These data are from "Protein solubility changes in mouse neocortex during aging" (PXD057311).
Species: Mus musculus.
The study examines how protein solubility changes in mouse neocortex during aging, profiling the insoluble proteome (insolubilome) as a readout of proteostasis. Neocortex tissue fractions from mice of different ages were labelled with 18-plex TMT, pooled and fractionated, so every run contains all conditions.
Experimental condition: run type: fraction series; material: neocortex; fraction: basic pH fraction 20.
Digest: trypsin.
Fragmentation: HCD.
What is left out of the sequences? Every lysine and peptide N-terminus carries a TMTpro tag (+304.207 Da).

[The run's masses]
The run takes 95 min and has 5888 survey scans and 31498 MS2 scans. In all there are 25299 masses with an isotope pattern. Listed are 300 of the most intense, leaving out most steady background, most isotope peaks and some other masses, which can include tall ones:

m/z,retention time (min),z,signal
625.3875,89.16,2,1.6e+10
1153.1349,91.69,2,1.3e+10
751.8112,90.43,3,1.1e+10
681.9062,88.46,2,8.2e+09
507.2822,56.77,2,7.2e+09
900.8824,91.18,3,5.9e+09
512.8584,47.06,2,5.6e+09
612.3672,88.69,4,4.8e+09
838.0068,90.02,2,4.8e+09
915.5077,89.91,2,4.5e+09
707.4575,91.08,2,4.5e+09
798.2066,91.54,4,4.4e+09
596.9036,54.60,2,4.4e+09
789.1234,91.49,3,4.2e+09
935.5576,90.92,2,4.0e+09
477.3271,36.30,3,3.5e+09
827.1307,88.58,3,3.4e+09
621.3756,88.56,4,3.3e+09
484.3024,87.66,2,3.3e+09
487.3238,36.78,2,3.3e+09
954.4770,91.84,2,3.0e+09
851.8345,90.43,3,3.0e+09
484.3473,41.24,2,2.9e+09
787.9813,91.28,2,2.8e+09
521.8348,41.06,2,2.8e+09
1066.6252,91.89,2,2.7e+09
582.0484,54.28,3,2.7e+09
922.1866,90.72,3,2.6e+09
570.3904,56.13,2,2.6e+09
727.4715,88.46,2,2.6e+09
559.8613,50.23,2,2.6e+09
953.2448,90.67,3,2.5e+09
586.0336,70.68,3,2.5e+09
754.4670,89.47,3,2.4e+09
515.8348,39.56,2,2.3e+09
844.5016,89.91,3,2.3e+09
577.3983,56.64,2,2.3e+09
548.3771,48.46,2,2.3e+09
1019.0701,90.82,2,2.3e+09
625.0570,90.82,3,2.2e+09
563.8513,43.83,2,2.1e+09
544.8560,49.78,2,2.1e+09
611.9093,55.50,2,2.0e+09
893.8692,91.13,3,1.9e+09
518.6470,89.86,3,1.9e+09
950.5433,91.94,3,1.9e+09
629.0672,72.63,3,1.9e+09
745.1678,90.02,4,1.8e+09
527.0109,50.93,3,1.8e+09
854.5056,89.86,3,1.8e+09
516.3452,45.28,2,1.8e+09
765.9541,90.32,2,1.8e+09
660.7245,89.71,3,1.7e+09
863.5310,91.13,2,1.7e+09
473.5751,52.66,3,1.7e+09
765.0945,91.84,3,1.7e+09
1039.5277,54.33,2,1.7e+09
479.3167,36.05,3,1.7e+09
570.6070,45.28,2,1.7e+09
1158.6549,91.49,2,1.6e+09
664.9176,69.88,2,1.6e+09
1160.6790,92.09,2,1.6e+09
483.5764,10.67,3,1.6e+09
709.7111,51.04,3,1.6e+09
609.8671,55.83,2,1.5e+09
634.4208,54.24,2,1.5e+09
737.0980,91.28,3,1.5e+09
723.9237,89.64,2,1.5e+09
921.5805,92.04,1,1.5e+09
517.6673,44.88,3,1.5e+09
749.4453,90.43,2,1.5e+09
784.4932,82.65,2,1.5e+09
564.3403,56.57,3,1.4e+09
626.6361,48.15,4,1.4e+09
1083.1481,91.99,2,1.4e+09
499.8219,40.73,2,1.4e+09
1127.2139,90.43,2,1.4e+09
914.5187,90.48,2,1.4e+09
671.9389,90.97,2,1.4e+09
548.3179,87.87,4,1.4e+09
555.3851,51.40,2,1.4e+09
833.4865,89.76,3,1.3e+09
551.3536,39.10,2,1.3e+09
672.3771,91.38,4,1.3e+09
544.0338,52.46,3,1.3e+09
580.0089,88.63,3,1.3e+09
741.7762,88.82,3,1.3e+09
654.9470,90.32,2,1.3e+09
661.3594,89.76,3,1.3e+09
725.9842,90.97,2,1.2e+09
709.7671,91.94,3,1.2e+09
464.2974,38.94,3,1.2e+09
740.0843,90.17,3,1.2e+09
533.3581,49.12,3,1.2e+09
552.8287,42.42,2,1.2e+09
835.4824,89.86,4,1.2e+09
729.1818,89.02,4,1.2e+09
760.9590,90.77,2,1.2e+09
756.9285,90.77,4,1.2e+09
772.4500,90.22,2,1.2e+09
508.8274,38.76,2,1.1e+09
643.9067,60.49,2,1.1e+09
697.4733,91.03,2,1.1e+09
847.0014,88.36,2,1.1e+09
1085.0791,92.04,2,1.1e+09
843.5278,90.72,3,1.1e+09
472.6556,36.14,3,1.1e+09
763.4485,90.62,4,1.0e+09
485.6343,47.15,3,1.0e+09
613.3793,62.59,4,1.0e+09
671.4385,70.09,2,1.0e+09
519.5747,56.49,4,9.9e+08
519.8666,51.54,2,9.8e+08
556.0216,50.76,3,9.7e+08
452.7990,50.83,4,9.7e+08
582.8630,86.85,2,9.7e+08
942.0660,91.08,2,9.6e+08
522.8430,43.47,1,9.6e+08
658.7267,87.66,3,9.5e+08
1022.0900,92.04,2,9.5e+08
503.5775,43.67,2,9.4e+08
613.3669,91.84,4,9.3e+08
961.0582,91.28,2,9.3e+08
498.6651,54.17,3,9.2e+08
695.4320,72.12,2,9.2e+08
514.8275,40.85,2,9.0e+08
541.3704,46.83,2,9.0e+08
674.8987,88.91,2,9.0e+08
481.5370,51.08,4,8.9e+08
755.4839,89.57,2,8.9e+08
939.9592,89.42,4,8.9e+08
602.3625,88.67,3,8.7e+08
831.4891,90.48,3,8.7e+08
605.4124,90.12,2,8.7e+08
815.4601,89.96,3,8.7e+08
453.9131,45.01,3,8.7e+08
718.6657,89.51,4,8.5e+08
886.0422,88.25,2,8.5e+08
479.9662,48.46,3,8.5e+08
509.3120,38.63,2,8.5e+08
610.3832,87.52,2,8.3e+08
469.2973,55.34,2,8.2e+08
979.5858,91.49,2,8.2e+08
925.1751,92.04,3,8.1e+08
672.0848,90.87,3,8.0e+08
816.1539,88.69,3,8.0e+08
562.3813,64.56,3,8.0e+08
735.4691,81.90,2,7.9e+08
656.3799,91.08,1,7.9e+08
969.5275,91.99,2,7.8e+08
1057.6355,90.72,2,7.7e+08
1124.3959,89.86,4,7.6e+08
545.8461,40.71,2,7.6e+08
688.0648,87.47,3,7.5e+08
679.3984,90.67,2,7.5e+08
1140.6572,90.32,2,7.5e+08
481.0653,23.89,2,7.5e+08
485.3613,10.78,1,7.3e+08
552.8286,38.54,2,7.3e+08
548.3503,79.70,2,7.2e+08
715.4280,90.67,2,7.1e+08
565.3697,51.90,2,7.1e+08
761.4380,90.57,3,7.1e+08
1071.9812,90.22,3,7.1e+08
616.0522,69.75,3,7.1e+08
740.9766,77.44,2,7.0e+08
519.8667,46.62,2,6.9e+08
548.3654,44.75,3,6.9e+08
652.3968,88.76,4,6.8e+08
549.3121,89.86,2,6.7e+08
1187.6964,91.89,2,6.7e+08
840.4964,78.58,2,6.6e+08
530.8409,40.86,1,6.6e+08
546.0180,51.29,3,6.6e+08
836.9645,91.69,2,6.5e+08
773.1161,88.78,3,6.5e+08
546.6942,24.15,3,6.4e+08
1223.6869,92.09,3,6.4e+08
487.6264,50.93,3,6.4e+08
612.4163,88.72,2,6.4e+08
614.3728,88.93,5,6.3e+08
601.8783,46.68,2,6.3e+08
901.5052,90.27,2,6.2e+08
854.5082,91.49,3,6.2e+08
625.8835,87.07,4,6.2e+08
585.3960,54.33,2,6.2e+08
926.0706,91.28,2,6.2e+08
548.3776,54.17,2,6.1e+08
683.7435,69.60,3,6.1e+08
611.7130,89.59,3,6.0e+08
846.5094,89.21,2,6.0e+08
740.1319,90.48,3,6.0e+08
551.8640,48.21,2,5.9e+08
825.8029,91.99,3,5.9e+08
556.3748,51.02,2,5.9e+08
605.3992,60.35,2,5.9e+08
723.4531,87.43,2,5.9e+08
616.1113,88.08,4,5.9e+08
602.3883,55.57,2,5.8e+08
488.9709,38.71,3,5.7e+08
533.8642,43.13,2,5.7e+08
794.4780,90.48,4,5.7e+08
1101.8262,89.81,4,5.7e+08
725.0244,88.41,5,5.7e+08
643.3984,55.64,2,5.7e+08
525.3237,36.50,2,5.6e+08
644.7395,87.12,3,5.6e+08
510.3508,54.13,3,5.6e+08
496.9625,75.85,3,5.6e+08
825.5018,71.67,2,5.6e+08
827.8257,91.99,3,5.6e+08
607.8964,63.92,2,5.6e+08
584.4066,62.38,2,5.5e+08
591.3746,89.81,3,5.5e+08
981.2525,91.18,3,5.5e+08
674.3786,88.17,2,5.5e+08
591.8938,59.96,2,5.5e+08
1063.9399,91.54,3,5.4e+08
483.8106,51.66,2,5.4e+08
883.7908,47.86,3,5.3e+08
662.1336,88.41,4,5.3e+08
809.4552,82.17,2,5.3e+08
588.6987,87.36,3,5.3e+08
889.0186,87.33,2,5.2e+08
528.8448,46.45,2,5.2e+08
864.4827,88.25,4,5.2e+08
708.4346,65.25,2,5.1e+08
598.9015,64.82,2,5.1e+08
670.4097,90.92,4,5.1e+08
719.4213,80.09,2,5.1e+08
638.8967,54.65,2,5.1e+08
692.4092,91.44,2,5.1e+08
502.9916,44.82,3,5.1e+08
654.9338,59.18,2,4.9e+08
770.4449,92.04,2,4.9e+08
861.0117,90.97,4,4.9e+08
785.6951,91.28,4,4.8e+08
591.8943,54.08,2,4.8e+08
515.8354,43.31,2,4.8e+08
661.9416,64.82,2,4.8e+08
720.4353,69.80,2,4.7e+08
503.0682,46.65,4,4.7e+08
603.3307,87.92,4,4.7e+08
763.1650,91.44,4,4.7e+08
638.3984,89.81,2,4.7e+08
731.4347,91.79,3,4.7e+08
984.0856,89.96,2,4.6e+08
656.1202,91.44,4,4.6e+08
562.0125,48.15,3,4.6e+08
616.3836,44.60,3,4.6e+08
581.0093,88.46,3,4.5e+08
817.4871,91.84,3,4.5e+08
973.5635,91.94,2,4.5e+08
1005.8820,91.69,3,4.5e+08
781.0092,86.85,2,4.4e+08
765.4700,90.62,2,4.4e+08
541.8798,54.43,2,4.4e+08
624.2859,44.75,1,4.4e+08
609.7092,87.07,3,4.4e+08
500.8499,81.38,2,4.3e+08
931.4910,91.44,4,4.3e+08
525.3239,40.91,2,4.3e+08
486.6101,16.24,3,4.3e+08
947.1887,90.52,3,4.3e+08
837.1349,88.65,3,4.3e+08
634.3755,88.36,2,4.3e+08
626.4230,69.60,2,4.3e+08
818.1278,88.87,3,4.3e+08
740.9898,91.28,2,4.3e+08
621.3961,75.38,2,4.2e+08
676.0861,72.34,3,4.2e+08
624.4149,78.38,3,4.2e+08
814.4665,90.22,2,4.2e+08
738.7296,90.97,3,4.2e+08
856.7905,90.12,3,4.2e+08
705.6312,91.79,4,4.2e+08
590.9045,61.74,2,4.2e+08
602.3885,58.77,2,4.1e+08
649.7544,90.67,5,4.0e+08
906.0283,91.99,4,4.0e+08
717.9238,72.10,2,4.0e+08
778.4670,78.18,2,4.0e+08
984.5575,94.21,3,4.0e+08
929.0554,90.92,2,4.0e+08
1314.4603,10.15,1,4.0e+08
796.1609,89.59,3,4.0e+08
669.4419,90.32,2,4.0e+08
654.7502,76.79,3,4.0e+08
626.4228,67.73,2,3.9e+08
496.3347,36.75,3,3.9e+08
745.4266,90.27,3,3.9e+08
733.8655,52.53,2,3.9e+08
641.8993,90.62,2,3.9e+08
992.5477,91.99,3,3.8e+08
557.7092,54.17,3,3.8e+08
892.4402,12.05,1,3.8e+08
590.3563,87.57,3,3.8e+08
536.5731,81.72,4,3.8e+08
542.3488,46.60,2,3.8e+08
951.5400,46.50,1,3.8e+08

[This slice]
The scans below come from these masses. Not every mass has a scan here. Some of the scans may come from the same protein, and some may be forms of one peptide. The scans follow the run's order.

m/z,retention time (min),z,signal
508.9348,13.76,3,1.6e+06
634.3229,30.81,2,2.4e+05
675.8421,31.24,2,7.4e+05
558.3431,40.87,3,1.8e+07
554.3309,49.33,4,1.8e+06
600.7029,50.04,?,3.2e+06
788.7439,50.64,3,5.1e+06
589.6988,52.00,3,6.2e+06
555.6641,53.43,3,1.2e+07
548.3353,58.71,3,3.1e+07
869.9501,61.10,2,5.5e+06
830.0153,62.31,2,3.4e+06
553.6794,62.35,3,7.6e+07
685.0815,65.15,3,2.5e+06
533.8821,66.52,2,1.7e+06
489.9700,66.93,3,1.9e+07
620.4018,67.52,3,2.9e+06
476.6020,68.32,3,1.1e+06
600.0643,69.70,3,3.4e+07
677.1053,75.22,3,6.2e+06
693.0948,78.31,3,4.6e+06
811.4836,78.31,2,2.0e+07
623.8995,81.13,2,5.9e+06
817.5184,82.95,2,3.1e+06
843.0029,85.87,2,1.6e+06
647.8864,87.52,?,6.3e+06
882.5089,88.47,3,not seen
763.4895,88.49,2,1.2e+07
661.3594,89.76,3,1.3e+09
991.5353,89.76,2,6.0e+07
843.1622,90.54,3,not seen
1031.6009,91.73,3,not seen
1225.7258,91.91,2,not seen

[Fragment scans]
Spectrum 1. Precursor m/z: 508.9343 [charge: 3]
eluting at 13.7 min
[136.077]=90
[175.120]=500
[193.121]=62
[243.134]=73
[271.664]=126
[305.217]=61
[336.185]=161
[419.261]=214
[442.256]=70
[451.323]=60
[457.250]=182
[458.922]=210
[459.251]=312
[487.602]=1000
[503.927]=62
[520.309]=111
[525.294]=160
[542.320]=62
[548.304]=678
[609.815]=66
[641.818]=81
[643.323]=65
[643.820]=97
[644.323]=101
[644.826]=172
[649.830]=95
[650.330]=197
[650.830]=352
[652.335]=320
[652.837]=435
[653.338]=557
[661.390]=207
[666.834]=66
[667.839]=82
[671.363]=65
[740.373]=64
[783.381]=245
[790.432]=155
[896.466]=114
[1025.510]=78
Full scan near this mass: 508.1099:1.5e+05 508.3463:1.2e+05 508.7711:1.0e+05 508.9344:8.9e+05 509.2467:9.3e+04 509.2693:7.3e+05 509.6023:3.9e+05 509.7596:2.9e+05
Peak annotations:
175.120 → y(1)
419.261 → b(1)
548.304 → b(2)
661.390 → b(3)
790.432 → b(4)
442.256 → y(3)-NH3
542.320 → y(4)-CH4SO
671.363 → y(5)-CH4SO
666.834 → b(8)-H2O^2
520.309 → a(2)
487.602 → p-CH4SO^3
305.217 → whole tag
Possible peptides:
1. NELEEM(+15.99)QRR [high]

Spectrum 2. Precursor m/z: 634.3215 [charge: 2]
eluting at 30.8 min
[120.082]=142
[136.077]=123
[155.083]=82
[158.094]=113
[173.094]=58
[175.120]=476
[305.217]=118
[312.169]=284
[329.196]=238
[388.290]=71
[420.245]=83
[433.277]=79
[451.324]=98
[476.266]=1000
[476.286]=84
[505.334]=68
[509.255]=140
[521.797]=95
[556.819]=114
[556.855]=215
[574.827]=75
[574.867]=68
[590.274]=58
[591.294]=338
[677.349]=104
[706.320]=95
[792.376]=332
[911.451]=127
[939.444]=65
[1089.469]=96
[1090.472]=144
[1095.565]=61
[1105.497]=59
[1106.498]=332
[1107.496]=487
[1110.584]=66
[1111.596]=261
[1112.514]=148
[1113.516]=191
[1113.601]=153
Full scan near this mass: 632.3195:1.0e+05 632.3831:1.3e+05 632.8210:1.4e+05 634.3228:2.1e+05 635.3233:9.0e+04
Peak annotations:
175.120 → y(1)
329.196 → y(3)
476.266 → y(4)
591.294 → y(5)
706.320 → y(6)
433.277 → b(1)
677.349 → b(3)
792.376 → b(4)
939.444 → b(5)
158.094 → y(1)-NH3
312.169 → y(3)-NH3
911.451 → a(5)
155.083 → PG internal
120.082 → F immonium
305.217 → whole tag
Possible peptides:
1. QEDDFPGR [high]

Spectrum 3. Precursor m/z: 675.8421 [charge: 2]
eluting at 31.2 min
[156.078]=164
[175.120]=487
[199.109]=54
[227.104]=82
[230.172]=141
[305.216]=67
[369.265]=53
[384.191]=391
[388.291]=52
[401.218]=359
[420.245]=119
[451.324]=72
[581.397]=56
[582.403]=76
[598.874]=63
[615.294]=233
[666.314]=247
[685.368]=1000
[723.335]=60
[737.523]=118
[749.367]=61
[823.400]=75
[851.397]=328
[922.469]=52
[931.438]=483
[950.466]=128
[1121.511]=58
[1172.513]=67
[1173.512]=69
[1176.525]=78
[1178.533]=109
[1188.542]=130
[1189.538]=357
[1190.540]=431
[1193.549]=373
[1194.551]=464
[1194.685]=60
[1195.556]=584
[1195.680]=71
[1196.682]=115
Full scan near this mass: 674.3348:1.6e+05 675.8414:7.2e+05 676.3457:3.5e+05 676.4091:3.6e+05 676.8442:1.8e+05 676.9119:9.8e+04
Peak annotations:
175.120 → y(1)
401.218 → y(3)
685.368 → y(6)
931.438 → y(8)
420.245 → b(1)
666.314 → b(3)
723.335 → b(4)
851.397 → b(5)
950.466 → b(6)
384.191 → y(3)-NH3
823.400 → a(5)
922.469 → a(6)
199.109 → PE-CO internal
227.104 → PE internal
305.216 → whole tag
Possible peptides:
1. DMDGQVPER [high]

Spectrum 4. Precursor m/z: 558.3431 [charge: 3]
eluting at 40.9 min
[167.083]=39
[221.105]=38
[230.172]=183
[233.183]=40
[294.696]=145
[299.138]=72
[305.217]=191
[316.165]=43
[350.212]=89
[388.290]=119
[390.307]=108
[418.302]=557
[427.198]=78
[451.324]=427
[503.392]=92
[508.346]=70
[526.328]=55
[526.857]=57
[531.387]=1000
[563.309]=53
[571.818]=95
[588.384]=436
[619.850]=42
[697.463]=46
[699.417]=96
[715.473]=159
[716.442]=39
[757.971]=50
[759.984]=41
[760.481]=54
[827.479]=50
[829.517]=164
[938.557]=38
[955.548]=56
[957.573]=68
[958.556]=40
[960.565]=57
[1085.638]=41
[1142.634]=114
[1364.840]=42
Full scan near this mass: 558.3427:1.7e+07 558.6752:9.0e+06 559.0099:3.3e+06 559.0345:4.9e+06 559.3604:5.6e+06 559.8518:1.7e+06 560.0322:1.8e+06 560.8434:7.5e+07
Peak annotations:
451.324 → y(1)
588.384 → y(2)
294.696 → y(2)^2
716.442 → y(3)
958.556 → y(5)
1142.634 → y(7)
571.818 → y(7)^2
418.302 → b(1)
531.387 → b(2)
715.473 → b(4)
829.517 → b(5)
957.573 → b(6)
1085.638 → b(7)
699.417 → y(3)-NH3
350.212 → y(3)-NH3^2
827.479 → y(4)-NH3
563.309 → y(7)-NH3^2
619.850 → y(8)-NH3^2
697.463 → b(4)-H2O
390.307 → a(1)
503.392 → a(2)
299.138 → PSN internal
427.198 → PSNQ internal
305.217 → whole tag
Possible peptides:
1. LLPSNQQHK [high]

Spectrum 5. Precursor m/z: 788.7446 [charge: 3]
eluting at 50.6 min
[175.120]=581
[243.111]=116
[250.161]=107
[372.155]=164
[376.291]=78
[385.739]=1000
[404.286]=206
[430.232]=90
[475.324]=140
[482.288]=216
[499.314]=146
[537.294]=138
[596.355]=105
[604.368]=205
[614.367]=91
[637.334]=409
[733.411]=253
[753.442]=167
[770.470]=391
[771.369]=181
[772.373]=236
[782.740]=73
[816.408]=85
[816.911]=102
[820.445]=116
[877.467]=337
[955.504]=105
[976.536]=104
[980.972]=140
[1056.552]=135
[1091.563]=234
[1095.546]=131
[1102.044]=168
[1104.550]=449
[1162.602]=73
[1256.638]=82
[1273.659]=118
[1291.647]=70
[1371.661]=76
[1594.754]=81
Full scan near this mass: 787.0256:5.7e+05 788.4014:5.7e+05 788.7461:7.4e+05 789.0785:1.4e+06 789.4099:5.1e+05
Peak annotations:
175.120 → y(1)
499.314 → y(4)
250.161 → y(4)^2
770.470 → y(7)
385.739 → y(7)^2
537.294 → y(10)^2
1273.659 → y(12)
637.334 → y(12)^2
816.408 → y(16)^2
980.972 → y(19)^2
404.286 → b(1)
475.324 → b(2)
604.368 → b(3)
733.411 → b(4)
820.445 → b(5)
877.467 → b(6)
976.536 → b(7)
1091.563 → b(8)
1162.602 → b(9)
1291.647 → b(10)
1594.754 → b(13)
1095.546 → b(19)^2
482.288 → y(4)-NH3
753.442 → y(7)-NH3
955.504 → y(9)-NH3
1056.552 → y(10)-NH3
1256.638 → y(12)-NH3
1371.661 → y(13)-NH3
376.291 → a(1)
782.740 → p-H2O^3
816.911 → y(16)^2 iso1
Possible peptides:
1. VAEESGVDAETSDGTLPARR [high]

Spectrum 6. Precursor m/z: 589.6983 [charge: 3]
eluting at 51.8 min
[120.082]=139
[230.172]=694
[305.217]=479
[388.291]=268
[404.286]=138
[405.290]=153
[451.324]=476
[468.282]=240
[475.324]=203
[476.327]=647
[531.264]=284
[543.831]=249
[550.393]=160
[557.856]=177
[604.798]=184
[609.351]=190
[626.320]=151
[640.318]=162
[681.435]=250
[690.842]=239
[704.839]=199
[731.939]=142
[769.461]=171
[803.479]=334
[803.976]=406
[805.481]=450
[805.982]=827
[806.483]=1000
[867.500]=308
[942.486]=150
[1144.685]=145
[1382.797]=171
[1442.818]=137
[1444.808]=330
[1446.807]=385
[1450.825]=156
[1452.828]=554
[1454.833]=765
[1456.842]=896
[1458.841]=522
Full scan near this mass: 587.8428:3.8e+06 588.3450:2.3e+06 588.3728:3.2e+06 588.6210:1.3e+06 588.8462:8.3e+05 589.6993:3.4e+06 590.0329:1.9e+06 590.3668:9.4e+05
Peak annotations:
451.324 → y(1)
550.393 → y(2)
681.435 → y(3)
867.500 → y(5)
468.282 → b(1)
543.831 → b(4)^2
609.351 → b(5)^2
305.217 → whole tag
Possible peptides:
1. YKGEMVK [fairly high]

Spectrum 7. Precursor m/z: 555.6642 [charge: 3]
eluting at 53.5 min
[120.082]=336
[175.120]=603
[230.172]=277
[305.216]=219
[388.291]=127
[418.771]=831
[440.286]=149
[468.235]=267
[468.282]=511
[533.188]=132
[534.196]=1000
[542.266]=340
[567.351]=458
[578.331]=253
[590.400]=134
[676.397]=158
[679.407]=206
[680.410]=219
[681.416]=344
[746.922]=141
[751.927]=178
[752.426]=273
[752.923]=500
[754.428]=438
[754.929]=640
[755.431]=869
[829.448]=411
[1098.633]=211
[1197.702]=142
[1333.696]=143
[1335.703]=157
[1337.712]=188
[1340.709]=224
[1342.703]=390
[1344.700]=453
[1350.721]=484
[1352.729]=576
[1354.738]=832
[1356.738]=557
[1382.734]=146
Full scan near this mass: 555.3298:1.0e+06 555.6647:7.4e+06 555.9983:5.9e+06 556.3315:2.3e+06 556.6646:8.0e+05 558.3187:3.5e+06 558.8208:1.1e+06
Peak annotations:
175.120 → y(1)
418.771 → y(4)^2
1098.633 → y(6)
1197.702 → y(7)
468.282 → b(1)
567.351 → b(2)
829.448 → b(4)
590.400 → y(2)-NH3
440.286 → a(1)
120.082 → F immonium
305.216 → whole tag
Possible peptides:
1. YVFDTQKR [high]

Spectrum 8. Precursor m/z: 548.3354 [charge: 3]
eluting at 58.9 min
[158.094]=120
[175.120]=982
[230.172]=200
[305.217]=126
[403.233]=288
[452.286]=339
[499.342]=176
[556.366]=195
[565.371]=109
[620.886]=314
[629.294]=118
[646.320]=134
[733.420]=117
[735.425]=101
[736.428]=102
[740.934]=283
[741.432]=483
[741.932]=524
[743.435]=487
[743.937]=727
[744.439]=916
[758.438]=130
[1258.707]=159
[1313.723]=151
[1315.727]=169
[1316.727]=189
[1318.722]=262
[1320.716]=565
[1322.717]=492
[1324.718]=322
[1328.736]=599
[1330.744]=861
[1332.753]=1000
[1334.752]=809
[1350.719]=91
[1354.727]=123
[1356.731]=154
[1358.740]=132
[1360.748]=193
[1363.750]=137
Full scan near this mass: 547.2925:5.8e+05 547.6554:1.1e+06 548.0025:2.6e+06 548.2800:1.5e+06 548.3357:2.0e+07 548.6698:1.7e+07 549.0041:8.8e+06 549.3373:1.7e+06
Peak annotations:
175.120 → y(1)
403.233 → y(3)
646.320 → y(5)
452.286 → b(1)
565.371 → b(2)
499.342 → b(3)^2
556.366 → b(4)^2
620.886 → b(5)^2
158.094 → y(1)-NH3
629.294 → y(5)-NH3
305.217 → whole tag
Possible peptides:
1. FLKNEVER [high]

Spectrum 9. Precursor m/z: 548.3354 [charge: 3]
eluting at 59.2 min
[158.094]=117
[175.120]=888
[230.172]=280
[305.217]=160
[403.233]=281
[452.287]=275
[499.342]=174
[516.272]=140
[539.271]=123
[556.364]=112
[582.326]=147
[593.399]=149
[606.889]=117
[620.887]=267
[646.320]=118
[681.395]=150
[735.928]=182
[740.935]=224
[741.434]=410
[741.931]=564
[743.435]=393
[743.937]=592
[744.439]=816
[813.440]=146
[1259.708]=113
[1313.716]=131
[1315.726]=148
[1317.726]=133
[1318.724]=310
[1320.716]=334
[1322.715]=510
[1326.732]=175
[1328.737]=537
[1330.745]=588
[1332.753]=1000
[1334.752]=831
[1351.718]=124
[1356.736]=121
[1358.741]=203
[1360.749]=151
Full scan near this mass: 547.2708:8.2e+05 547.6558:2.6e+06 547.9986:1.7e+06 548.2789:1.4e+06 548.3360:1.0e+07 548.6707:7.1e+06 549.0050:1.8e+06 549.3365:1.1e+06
The same precursor as scan 8 and at about the same time. The peaks in common include scan 8's b(1), b(3)^2, b(4)^2, b(5)^2, y(1), y(3) and y(5).
Peak annotations:
175.120 → y(1)
403.233 → y(3)
646.320 → y(5)
452.287 → b(1)
499.342 → b(3)^2
556.364 → b(4)^2
620.887 → b(5)^2
158.094 → y(1)-NH3
305.217 → whole tag
Possible peptides:
1. FLKNEVER [high]

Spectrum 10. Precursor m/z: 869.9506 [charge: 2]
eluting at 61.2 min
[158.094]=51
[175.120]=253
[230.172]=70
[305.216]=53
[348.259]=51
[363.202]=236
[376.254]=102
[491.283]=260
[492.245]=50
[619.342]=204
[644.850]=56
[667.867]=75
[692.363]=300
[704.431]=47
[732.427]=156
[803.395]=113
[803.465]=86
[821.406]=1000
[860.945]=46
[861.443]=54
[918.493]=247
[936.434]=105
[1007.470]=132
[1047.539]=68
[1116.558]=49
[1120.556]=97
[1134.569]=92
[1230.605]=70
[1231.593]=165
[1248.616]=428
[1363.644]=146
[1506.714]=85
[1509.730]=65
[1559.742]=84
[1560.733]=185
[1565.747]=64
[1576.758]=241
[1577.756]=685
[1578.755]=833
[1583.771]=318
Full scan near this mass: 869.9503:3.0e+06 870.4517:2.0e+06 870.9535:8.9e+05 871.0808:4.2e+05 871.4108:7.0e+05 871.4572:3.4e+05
Peak annotations:
175.120 → y(1)
363.202 → y(3)
492.245 → y(4)
692.363 → y(6)
821.406 → y(7)
936.434 → y(8)
1007.470 → y(9)
1120.556 → y(10)
1248.616 → y(11)
1363.644 → y(12)
376.254 → b(1)
491.283 → b(2)
619.342 → b(3)
732.427 → b(4)
803.465 → b(5)
918.493 → b(6)
1047.539 → b(7)
1134.569 → b(8)
158.094 → y(1)-NH3
803.395 → y(7)-H2O
1231.593 → y(11)-NH3
1116.558 → b(8)-H2O
348.259 → a(1)
704.431 → a(4)
860.945 → p-H2O^2
861.443 → p-NH3^2
305.216 → whole tag
Possible peptides:
1. ADQLADESLESTR [high]

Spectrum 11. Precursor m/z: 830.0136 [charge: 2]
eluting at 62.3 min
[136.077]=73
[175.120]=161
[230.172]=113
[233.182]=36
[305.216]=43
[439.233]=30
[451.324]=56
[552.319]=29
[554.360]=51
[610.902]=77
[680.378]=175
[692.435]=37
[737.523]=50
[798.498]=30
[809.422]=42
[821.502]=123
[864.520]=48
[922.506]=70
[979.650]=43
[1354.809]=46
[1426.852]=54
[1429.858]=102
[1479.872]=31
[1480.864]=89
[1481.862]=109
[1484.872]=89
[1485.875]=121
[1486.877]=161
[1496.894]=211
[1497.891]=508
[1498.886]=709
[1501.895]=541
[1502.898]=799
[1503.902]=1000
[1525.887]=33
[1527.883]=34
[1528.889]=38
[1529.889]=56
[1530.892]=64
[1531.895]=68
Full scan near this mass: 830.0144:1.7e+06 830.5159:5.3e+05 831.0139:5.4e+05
Peak annotations:
175.120 → y(1)
439.233 → y(3)
552.319 → y(4)
680.378 → y(5)
809.422 → y(6)
922.506 → y(7)
737.523 → b(1)
979.650 → b(3)
554.360 → b(4)^2
610.902 → b(5)^2
692.435 → b(6)^2
821.502 → p-NH3^2
136.077 → Y immonium
305.216 → whole tag
Possible peptides:
1. KLEQLYTR [high]

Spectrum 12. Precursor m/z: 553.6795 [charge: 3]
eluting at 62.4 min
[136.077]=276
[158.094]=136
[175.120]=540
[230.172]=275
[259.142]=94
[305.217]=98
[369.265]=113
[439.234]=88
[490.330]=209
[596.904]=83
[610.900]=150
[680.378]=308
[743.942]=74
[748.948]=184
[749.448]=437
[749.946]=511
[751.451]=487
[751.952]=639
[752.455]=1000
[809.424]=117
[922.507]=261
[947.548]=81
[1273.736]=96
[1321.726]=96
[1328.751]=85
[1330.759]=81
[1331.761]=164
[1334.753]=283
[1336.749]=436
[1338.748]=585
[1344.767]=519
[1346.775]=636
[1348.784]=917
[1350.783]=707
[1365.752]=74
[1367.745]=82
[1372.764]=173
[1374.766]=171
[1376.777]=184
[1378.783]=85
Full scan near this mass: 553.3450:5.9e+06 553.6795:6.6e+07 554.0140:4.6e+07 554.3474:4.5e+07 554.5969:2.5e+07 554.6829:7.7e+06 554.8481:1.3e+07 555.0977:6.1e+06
Same neutral mass as scan 11, at another charge and at about the same time. Recurring here: scan 11's b(5)^2, y(1), y(3), y(5), y(6) and y(7).
Peak annotations:
175.120 → y(1)
439.234 → y(3)
680.378 → y(5)
809.424 → y(6)
922.507 → y(7)
369.265 → b(1)^2
490.330 → b(3)^2
610.900 → b(5)^2
158.094 → y(1)-NH3
259.142 → y(2)-NH3
136.077 → Y immonium
305.217 → whole tag
Possible peptides:
1. KLEQLYTR [high]

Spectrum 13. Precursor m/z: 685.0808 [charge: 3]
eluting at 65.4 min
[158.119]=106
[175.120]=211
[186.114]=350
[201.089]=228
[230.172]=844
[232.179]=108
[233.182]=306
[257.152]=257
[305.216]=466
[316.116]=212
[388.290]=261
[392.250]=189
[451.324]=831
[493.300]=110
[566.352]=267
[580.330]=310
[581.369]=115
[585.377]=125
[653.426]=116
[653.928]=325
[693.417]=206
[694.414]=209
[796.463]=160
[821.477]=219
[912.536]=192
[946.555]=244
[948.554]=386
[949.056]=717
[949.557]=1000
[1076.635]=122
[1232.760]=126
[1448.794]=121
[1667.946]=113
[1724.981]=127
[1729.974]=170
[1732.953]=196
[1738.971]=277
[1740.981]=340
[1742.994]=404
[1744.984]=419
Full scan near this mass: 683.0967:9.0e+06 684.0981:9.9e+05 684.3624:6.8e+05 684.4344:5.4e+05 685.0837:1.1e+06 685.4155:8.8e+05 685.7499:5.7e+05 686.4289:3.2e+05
Peak annotations:
451.324 → y(1)
566.352 → y(2)
1232.760 → y(5)
392.250 → b(1)
493.300 → b(2)
580.330 → b(3)
693.417 → b(4)
821.477 → b(5)
305.216 → whole tag
Possible peptides:
1. STSIQSFKDK [high]

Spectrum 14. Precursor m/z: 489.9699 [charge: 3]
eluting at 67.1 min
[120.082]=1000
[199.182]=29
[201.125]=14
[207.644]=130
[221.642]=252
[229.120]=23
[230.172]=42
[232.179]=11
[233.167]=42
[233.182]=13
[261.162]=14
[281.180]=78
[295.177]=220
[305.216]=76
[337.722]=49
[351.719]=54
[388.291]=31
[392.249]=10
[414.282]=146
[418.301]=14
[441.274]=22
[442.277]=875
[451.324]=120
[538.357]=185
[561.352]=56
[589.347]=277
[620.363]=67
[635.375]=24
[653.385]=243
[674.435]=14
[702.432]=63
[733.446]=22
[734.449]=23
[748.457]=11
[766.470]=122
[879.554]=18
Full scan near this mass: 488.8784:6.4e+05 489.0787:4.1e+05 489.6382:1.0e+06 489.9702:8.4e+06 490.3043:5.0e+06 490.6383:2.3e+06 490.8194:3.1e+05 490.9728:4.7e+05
Peak annotations:
451.324 → y(1)
538.357 → y(2)
653.385 → y(3)
766.470 → y(4)
879.554 → y(5)
442.277 → b(1)
221.642 → b(1)^2
589.347 → b(2)
295.177 → b(2)^2
702.432 → b(3)
351.719 → b(3)^2
635.375 → y(3)-H2O
748.457 → y(4)-H2O
414.282 → a(1)
561.352 → a(2)
674.435 → a(3)
734.449 → p^2
201.125 → LD-CO internal
229.120 → LD internal
233.167 → FL-CO internal
261.162 → FL internal
120.082 → F immonium
305.216 → whole tag
Possible peptides:
1. HFLLDSK [high]

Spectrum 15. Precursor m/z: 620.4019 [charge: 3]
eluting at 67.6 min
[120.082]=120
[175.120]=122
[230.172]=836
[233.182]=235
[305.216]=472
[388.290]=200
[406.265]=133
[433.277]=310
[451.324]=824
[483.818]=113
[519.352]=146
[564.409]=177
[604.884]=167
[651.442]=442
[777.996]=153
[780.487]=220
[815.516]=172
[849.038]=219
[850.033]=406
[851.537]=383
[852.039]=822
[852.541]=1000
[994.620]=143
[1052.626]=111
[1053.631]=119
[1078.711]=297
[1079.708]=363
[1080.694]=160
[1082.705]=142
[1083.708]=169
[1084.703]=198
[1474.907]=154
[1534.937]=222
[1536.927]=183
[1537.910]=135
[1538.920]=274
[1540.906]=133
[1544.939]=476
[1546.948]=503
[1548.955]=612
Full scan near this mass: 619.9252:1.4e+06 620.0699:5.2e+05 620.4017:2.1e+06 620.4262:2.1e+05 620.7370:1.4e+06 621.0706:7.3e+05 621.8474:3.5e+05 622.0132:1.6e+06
Peak annotations:
451.324 → y(1)
564.409 → y(2)
651.442 → y(3)
780.487 → y(4)
994.620 → y(6)
433.277 → b(1)
483.818 → b(3)^2
1079.708 → b(4)
604.884 → b(5)^2
305.216 → whole tag
Possible peptides:
1. QKTLESLK [high]

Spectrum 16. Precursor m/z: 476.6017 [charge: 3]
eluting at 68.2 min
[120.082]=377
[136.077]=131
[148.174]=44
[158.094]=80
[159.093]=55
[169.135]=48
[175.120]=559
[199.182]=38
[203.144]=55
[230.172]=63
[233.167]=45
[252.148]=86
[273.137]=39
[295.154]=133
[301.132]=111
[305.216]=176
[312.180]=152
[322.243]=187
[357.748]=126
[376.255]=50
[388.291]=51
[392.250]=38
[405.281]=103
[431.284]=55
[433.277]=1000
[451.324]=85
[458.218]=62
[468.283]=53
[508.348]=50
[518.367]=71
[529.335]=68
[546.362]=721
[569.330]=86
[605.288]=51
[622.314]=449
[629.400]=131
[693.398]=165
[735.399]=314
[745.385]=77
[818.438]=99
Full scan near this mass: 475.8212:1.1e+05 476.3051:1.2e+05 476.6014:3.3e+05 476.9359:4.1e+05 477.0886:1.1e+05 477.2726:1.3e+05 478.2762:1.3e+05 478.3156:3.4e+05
Peak annotations:
175.120 → y(1)
312.180 → y(2)
622.314 → y(4)
735.399 → y(5)
433.277 → b(1)
546.362 → b(2)
693.398 → b(3)
158.094 → y(1)-NH3
295.154 → y(2)-NH3
458.218 → y(3)-NH3
605.288 → y(4)-NH3
818.438 → y(6)-CH4SO
529.335 → b(2)-NH3
629.400 → b(3)-CH4SO
405.281 → a(1)
518.367 → a(2)
273.137 → YH-CO internal
301.132 → YH internal
120.082 → F immonium
136.077 → Y immonium
305.216 → whole tag
Possible peptides:
1. QLM(+15.99)LFYHR [high]

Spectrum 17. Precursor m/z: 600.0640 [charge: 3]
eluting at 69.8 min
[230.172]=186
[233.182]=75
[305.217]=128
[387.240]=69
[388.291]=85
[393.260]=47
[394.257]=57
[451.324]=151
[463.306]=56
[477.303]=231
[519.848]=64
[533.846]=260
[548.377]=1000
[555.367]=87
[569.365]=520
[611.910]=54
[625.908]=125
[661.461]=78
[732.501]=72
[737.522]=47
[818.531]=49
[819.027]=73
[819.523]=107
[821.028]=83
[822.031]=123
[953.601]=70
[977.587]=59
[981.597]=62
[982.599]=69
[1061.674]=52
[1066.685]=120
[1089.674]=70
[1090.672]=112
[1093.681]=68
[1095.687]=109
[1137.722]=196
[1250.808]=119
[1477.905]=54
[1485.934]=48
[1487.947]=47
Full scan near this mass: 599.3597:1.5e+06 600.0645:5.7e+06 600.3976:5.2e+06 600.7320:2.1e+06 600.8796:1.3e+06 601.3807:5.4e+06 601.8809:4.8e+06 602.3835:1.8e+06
Peak annotations:
451.324 → y(1)
548.377 → y(2)
661.461 → y(3)
732.501 → y(4)
737.522 → b(1)
953.601 → b(3)
477.303 → b(3)^2
1066.685 → b(4)
533.846 → b(4)^2
1137.722 → b(5)
569.365 → b(5)^2
1250.808 → b(6)
625.908 → b(6)^2
305.217 → whole tag
Possible peptides:
1. KSELAIPK [high]

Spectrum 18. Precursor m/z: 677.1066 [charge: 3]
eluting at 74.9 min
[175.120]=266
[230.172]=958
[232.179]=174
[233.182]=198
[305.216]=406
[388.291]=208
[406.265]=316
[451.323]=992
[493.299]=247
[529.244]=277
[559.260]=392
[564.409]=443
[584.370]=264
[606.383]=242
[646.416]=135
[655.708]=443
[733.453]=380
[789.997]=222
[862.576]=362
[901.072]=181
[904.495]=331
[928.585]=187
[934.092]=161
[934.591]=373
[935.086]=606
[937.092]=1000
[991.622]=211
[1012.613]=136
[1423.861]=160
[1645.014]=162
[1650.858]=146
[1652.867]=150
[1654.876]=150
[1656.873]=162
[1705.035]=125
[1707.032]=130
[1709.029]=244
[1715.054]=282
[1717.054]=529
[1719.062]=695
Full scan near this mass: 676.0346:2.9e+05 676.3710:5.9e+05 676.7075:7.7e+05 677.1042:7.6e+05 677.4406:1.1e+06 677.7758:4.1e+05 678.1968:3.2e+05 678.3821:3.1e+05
Peak annotations:
451.323 → y(1)
564.409 → y(2)
862.576 → y(5)
991.622 → y(6)
406.265 → b(1)
493.299 → b(2)
606.383 → b(3)
584.370 → b(5)^2
733.453 → b(8)^2
789.997 → b(9)^2
305.216 → whole tag
Possible peptides:
1. TSIKEGQLLK [high]

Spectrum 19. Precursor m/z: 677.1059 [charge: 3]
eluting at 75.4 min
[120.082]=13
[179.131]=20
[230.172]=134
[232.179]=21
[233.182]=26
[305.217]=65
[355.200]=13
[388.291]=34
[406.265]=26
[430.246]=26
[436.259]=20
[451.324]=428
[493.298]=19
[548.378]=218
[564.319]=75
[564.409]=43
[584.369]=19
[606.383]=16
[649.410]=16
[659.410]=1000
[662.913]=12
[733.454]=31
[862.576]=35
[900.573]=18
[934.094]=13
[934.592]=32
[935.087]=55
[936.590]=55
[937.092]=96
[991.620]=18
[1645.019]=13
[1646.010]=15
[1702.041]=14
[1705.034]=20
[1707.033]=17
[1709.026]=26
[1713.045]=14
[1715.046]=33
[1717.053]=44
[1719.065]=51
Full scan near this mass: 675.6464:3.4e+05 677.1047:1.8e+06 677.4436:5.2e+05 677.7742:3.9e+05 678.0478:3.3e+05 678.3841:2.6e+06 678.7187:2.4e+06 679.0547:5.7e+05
Same precursor as scan 18. Recurring here: scan 18's b(2), b(3), b(5)^2, b(8)^2, y(1), y(2), y(5) and y(6).
Peak annotations:
451.324 → y(1)
564.409 → y(2)
862.576 → y(5)
991.620 → y(6)
406.265 → b(1)
493.298 → b(2)
606.383 → b(3)
584.369 → b(5)^2
733.454 → b(8)^2
305.217 → whole tag
Possible peptides:
1. TSIKEGQLLK [high]

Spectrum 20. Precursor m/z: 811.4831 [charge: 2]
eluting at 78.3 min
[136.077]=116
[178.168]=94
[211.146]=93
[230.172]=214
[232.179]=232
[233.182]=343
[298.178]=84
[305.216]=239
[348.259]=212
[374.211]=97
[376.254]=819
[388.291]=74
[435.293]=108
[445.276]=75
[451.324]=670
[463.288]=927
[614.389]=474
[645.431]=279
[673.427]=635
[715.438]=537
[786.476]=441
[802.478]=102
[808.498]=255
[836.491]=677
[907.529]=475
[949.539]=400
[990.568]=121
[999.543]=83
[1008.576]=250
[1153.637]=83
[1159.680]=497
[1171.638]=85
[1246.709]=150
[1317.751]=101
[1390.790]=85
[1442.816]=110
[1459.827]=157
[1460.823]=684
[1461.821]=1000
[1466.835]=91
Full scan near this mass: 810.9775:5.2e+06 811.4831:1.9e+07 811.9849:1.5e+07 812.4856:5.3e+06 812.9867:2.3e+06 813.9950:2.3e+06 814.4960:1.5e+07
Peak annotations:
451.324 → y(1)
614.389 → y(2)
715.438 → y(3)
786.476 → y(4)
949.539 → y(5)
1159.680 → y(7)
1246.709 → y(8)
376.254 → b(1)
463.288 → b(2)
673.427 → b(4)
836.491 → b(5)
907.529 → b(6)
1008.576 → b(7)
1171.638 → b(8)
445.276 → b(2)-H2O
990.568 → b(7)-H2O
1153.637 → b(8)-H2O
348.259 → a(1)
435.293 → a(2)
645.431 → a(4)
808.498 → a(5)
802.478 → p-H2O^2
211.146 → PL internal
298.178 → SPL internal
374.211 → PLY internal
136.077 → Y immonium
305.216 → whole tag
Possible peptides:
1. ASPLYATYK [high]

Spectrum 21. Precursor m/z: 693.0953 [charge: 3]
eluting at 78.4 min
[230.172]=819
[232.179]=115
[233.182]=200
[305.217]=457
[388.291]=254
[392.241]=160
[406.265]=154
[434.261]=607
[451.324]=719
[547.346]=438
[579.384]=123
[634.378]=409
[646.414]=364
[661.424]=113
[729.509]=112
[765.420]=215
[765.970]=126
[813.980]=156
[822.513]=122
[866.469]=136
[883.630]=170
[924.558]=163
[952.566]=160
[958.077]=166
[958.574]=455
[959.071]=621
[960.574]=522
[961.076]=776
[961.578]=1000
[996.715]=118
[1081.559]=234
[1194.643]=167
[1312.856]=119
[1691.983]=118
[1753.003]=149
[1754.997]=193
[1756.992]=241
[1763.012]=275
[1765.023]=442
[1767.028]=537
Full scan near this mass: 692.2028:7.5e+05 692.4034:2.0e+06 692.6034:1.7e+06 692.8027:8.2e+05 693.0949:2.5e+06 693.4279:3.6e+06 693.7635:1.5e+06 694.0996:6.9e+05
Peak annotations:
451.324 → y(1)
883.630 → y(2)
996.715 → y(3)
1312.856 → y(6)
765.970 → y(8)^2
822.513 → y(9)^2
434.261 → b(1)
547.346 → b(2)
634.378 → b(3)
765.420 → b(4)
866.469 → b(5)
1081.559 → b(7)
1194.643 → b(8)
813.980 → b(9)^2
406.265 → a(1)
305.217 → whole tag
Possible peptides:
1. ELSMTSQLKK [high]

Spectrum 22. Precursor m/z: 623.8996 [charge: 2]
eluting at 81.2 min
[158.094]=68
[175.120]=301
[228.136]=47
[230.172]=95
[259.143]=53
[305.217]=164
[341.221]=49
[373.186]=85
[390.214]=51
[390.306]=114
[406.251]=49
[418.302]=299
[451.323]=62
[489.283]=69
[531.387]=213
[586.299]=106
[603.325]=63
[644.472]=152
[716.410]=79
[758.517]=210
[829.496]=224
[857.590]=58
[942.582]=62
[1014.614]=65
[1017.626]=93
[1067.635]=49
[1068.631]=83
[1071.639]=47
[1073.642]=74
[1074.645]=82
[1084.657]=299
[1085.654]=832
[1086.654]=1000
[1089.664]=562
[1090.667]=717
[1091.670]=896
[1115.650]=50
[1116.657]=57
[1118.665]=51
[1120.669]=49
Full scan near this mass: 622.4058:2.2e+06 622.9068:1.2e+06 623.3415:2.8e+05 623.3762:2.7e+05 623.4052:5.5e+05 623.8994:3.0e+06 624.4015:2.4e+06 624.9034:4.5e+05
Peak annotations:
175.120 → y(1)
390.214 → y(4)
489.283 → y(5)
603.325 → y(6)
716.410 → y(7)
829.496 → y(8)
418.302 → b(1)
531.387 → b(2)
644.472 → b(3)
758.517 → b(4)
857.590 → b(5)
158.094 → y(1)-NH3
259.143 → y(2)-NH3
373.186 → y(4)-NH3
586.299 → y(6)-NH3
406.251 → y(8)-H2O^2
390.306 → a(1)
341.221 → IIN internal
305.217 → whole tag
Possible peptides:
1. IIINVGGTR [high]

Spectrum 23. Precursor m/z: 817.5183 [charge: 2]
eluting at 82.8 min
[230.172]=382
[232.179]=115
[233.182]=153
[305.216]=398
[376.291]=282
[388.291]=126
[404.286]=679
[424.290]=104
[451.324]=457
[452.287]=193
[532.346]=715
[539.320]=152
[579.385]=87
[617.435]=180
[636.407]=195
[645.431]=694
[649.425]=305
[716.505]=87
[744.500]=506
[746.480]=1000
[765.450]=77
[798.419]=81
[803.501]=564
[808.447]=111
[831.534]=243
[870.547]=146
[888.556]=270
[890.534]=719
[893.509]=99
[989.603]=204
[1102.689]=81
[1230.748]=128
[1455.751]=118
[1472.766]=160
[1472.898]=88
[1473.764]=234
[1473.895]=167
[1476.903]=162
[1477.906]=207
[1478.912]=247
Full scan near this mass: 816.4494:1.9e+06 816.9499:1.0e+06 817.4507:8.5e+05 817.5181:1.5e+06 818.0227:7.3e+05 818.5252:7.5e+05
Peak annotations:
451.324 → y(1)
649.425 → y(3)
746.480 → y(4)
803.501 → y(5)
890.534 → y(6)
989.603 → y(7)
1102.689 → y(8)
1230.748 → y(9)
404.286 → b(1)
532.346 → b(2)
645.431 → b(3)
744.500 → b(4)
831.534 → b(5)
888.556 → b(6)
870.547 → b(6)-H2O
376.291 → a(1)
617.435 → a(3)
716.505 → a(4)
305.216 → whole tag
Possible peptides:
1. VQLVSGPPTK [high]

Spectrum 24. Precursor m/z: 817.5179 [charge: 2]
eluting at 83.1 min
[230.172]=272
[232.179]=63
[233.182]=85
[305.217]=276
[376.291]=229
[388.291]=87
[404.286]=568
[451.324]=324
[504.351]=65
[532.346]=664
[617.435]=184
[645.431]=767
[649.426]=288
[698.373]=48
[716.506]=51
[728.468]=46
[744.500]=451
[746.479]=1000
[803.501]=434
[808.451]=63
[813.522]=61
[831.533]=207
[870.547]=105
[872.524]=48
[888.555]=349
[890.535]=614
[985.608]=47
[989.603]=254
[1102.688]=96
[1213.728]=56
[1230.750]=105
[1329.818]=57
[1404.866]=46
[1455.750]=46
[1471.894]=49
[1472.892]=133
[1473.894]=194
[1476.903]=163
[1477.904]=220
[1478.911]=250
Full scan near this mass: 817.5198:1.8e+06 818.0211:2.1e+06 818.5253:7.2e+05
Same precursor as scan 23 and at about the same time. Shared peaks include that scan's y(1), y(3), y(4), y(5), y(6), y(7), y(8) and y(9).
Peak annotations:
451.324 → y(1)
649.426 → y(3)
746.479 → y(4)
803.501 → y(5)
890.535 → y(6)
989.603 → y(7)
1102.688 → y(8)
1230.750 → y(9)
404.286 → b(1)
532.346 → b(2)
645.431 → b(3)
744.500 → b(4)
831.533 → b(5)
888.555 → b(6)
985.608 → b(7)
728.468 → y(4)-H2O
872.524 → y(6)-H2O
1213.728 → y(9)-NH3
813.522 → b(5)-H2O
870.547 → b(6)-H2O
376.291 → a(1)
504.351 → a(2)
617.435 → a(3)
716.506 → a(4)
305.217 → whole tag
Possible peptides:
1. VQLVSGPPTK [high]

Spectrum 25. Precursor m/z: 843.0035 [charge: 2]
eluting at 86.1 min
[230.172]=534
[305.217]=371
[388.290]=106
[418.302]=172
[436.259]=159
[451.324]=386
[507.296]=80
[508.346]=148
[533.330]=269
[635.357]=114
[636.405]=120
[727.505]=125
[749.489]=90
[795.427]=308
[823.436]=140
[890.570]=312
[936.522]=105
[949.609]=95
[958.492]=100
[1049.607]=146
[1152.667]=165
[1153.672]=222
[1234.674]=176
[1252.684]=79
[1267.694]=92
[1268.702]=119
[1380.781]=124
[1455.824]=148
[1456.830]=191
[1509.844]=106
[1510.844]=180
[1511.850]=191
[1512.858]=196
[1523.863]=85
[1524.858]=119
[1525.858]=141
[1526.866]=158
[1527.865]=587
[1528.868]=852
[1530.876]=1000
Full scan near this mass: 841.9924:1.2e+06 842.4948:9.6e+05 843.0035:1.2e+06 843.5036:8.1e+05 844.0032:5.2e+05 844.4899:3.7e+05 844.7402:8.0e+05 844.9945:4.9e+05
Peak annotations:
451.324 → y(1)
508.346 → y(2)
636.405 → y(3)
749.489 → y(4)
949.609 → y(6)
436.259 → b(1)
507.296 → b(2)
635.357 → b(3)
823.436 → b(5)
936.522 → b(6)
1049.607 → b(7)
305.217 → whole tag
Possible peptides:
1. MAQTSLLQGK [high]

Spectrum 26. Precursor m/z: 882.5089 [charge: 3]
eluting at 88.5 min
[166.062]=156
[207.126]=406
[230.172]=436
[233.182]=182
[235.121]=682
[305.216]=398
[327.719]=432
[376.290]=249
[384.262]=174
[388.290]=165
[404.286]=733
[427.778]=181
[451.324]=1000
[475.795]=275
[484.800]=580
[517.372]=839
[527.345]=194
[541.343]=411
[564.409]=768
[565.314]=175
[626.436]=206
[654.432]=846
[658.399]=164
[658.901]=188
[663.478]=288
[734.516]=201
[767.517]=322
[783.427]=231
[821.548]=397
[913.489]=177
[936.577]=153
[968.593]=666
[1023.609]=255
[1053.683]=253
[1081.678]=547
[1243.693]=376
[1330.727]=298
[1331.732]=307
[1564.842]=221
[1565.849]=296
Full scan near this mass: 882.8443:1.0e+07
Peak annotations:
451.324 → y(1)
564.409 → y(2)
663.478 → y(3)
734.516 → y(4)
821.548 → y(5)
936.577 → y(6)
1023.609 → y(7)
1243.693 → y(9)
1330.727 → y(10)
1564.842 → y(12)
404.286 → b(1)
517.372 → b(2)
654.432 → b(3)
327.719 → b(3)^2
767.517 → b(4)
384.262 → b(4)^2
427.778 → b(5)^2
968.593 → b(6)
484.800 → b(6)^2
1081.678 → b(7)
541.343 → b(7)^2
658.399 → b(9)^2
475.795 → b(6)-H2O^2
376.290 → a(1)
626.436 → a(3)
1053.683 → a(7)
207.126 → PH-CO internal
235.121 → PH internal
305.216 → whole tag
658.901 → b(9)^2 iso1
1331.732 → y(10) iso1
1565.849 → y(12) iso1
Possible peptides:
1. VIHLSNLPHSGYSDSAVLK [high]

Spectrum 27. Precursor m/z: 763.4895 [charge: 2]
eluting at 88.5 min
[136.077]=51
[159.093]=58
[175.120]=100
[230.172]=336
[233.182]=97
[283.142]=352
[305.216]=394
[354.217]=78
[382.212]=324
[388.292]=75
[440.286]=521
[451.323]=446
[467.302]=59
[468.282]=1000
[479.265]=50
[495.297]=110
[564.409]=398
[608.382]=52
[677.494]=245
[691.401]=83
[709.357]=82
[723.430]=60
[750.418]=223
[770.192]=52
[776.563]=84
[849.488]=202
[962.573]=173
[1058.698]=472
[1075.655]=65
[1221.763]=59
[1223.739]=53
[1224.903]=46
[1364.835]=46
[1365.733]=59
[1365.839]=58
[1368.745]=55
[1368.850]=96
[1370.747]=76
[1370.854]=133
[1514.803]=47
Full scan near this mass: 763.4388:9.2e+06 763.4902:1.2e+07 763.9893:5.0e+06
Peak annotations:
451.323 → y(1)
564.409 → y(2)
677.494 → y(3)
776.563 → y(4)
1058.698 → y(7)
468.282 → b(1)
750.418 → b(4)
849.488 → b(5)
962.573 → b(6)
1075.655 → b(7)
440.286 → a(1)
283.142 → PGQ internal
382.212 → PGQV internal
495.297 → PGQVI internal
608.382 → PGQVIL internal
136.077 → Y immonium
305.216 → whole tag
Possible peptides:
1. YPGQVILK [high]

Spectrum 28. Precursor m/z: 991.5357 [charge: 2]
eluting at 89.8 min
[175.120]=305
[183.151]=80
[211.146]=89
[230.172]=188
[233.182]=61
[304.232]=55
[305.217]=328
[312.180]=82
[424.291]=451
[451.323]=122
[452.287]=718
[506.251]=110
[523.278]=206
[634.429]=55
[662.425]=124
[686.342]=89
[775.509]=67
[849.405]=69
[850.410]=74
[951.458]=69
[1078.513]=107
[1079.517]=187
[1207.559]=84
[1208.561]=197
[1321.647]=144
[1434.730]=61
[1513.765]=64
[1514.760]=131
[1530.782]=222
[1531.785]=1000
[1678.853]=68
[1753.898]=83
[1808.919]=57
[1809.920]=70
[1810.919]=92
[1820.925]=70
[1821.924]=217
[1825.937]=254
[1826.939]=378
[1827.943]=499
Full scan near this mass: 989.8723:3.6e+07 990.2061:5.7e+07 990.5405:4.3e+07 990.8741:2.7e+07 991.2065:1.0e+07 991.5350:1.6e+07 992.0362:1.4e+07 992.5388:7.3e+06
Peak annotations:
175.120 → y(1)
312.180 → y(2)
523.278 → y(4)
686.342 → y(5)
849.405 → y(6)
1078.513 → y(8)
1207.559 → y(9)
1530.782 → y(12)
452.287 → b(1)
662.425 → b(3)
775.509 → b(4)
506.251 → y(4)-NH3
1513.765 → y(12)-NH3
424.291 → a(1)
634.429 → a(3)
305.217 → whole tag
850.410 → y(6) iso1
Possible peptides:
1. FPLIEQTYYPNHR [high]

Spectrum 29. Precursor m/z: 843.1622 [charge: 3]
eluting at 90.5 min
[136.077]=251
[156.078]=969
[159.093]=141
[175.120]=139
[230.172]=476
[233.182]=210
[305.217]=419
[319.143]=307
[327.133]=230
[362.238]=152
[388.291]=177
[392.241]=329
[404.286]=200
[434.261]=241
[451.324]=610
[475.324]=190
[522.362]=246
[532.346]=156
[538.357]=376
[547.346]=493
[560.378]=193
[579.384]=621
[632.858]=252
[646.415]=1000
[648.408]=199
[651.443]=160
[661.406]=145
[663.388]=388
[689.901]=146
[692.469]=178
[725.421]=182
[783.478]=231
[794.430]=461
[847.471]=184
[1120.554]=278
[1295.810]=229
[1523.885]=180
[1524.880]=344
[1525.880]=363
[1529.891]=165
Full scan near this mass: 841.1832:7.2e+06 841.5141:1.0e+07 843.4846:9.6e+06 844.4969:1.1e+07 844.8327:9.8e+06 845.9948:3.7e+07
Peak annotations:
451.324 → y(1)
538.357 → y(2)
651.443 → y(3)
632.858 → b(8)^2
136.077 → Y immonium
305.217 → whole tag
Possible peptides:
1. ARNDYLLNLAATNAAISK [fairly high]

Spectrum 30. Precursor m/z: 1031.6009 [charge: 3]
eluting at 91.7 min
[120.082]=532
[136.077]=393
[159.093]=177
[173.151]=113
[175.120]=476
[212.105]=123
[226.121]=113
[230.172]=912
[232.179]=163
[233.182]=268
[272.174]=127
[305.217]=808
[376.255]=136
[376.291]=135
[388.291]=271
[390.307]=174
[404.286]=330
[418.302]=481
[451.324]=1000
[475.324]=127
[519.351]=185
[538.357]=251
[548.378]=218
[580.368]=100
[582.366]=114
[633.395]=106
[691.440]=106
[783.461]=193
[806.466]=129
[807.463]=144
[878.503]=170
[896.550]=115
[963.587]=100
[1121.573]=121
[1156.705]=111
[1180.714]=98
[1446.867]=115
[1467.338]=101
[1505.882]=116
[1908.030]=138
Peak annotations:
451.324 → y(1)
538.357 → y(2)
783.461 → y(5)
896.550 → y(6)
1156.705 → y(8)
418.302 → b(1)
519.351 → b(2)
691.440 → b(4)
806.466 → b(5)
1121.573 → b(8)
390.307 → a(1)
120.082 → F immonium
305.217 → whole tag
Possible peptides:
1. ITATDAEDQGVKVFLISASSK [high]

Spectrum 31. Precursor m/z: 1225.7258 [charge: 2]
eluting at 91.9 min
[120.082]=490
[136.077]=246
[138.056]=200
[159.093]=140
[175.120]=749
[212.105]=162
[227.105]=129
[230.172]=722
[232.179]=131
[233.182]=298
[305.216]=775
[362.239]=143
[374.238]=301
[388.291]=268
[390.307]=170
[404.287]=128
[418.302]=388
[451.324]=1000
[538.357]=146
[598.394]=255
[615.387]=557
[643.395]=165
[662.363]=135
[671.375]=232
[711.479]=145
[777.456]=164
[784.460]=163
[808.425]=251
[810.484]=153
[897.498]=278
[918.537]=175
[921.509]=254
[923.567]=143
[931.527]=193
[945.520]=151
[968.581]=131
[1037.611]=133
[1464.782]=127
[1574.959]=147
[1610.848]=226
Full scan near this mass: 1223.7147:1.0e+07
Peak annotations:
175.120 → y(1)
615.387 → y(5)
1574.959 → y(11)
362.239 → b(1)
662.363 → b(3)
918.537 → b(11)^2
136.077 → Y immonium
305.216 → whole tag
Possible peptides:
1. GHYTIGKEIIDLVLDR [fairly high]

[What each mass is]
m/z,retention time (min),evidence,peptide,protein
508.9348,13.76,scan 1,NELEEM(+15.99)QRR,Snap25
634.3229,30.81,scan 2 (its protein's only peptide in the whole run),QEDDFPGR,Myt1l (rests on one peptide)
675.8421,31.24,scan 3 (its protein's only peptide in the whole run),DMDGQVPER,Pwwp3a (rests on one peptide)
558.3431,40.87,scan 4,LLPSNQQHK,Smchd1
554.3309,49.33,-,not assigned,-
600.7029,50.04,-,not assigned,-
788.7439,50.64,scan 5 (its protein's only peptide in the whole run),VAEESGVDAETSDGTLPARR,Abca1 (rests on one peptide)
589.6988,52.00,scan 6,YKGEMVK,Pcif1
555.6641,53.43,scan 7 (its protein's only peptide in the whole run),YVFDTQKR,Eefsec (rests on one peptide)
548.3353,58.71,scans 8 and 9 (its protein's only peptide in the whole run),FLKNEVER,Ccdc6 (rests on one peptide)
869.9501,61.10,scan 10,ADQLADESLESTR,Snap25
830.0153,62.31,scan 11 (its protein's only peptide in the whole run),KLEQLYTR,Dcun1d1 (rests on one peptide)
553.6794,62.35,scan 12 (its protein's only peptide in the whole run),KLEQLYTR,Dcun1d1 (rests on one peptide)
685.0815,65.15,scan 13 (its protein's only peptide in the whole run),STSIQSFKDK,Pls3 (rests on one peptide)
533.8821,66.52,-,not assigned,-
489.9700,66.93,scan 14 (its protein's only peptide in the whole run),HFLLDSK,Anpep (rests on one peptide)
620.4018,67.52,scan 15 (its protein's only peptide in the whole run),QKTLESLK,Hk2 (rests on one peptide)
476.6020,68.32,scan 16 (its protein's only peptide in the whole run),QLM(+15.99)LFYHR,Cfap298 (rests on one peptide)
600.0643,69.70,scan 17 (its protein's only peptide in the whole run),KSELAIPK,Jph1 (rests on one peptide)
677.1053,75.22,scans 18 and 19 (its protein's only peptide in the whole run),TSIKEGQLLK,Dgkh (rests on one peptide)
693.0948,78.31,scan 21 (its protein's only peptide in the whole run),ELSMTSQLKK,Stn1 (rests on one peptide)
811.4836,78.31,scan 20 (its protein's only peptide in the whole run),ASPLYATYK,Begain (rests on one peptide)
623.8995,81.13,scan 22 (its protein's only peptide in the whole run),IIINVGGTR,Kcnc4 (rests on one peptide)
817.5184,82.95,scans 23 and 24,VQLVSGPPTK,Smchd1
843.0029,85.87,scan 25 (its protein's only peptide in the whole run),MAQTSLLQGK,Ankrd50 (rests on one peptide)
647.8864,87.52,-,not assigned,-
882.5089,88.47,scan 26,VIHLSNLPHSGYSDSAVLK,Matr3
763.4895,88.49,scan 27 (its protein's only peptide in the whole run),YPGQVILK,Jmy (rests on one peptide)
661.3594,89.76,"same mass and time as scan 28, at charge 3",FPLIEQTYYPNHR,Syn2
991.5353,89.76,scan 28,FPLIEQTYYPNHR,Syn2
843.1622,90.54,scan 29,ARNDYLLNLAATNAAISK,Srgap3
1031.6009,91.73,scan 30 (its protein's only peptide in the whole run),ITATDAEDQGVKVFLISASSK,Ranbp3 (rests on one peptide)
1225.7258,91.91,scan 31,GHYTIGKEIIDLVLDR,Tuba1a (or a close relative)

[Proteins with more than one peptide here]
- Scans 1 and 10: 2 peptides of Synaptosomal-associated protein 25 (Snap25, P60879). These scans cover residues 9-30 of its 206 residues.
- Scans 4, 23 and 24: 2 peptides of Structural maintenance of chromosomes flexible hinge domain-containing protein 1 (Smchd1, Q6P5D8). These scans cover residues 1248-1257 and 1311-1319 of its 2007 residues.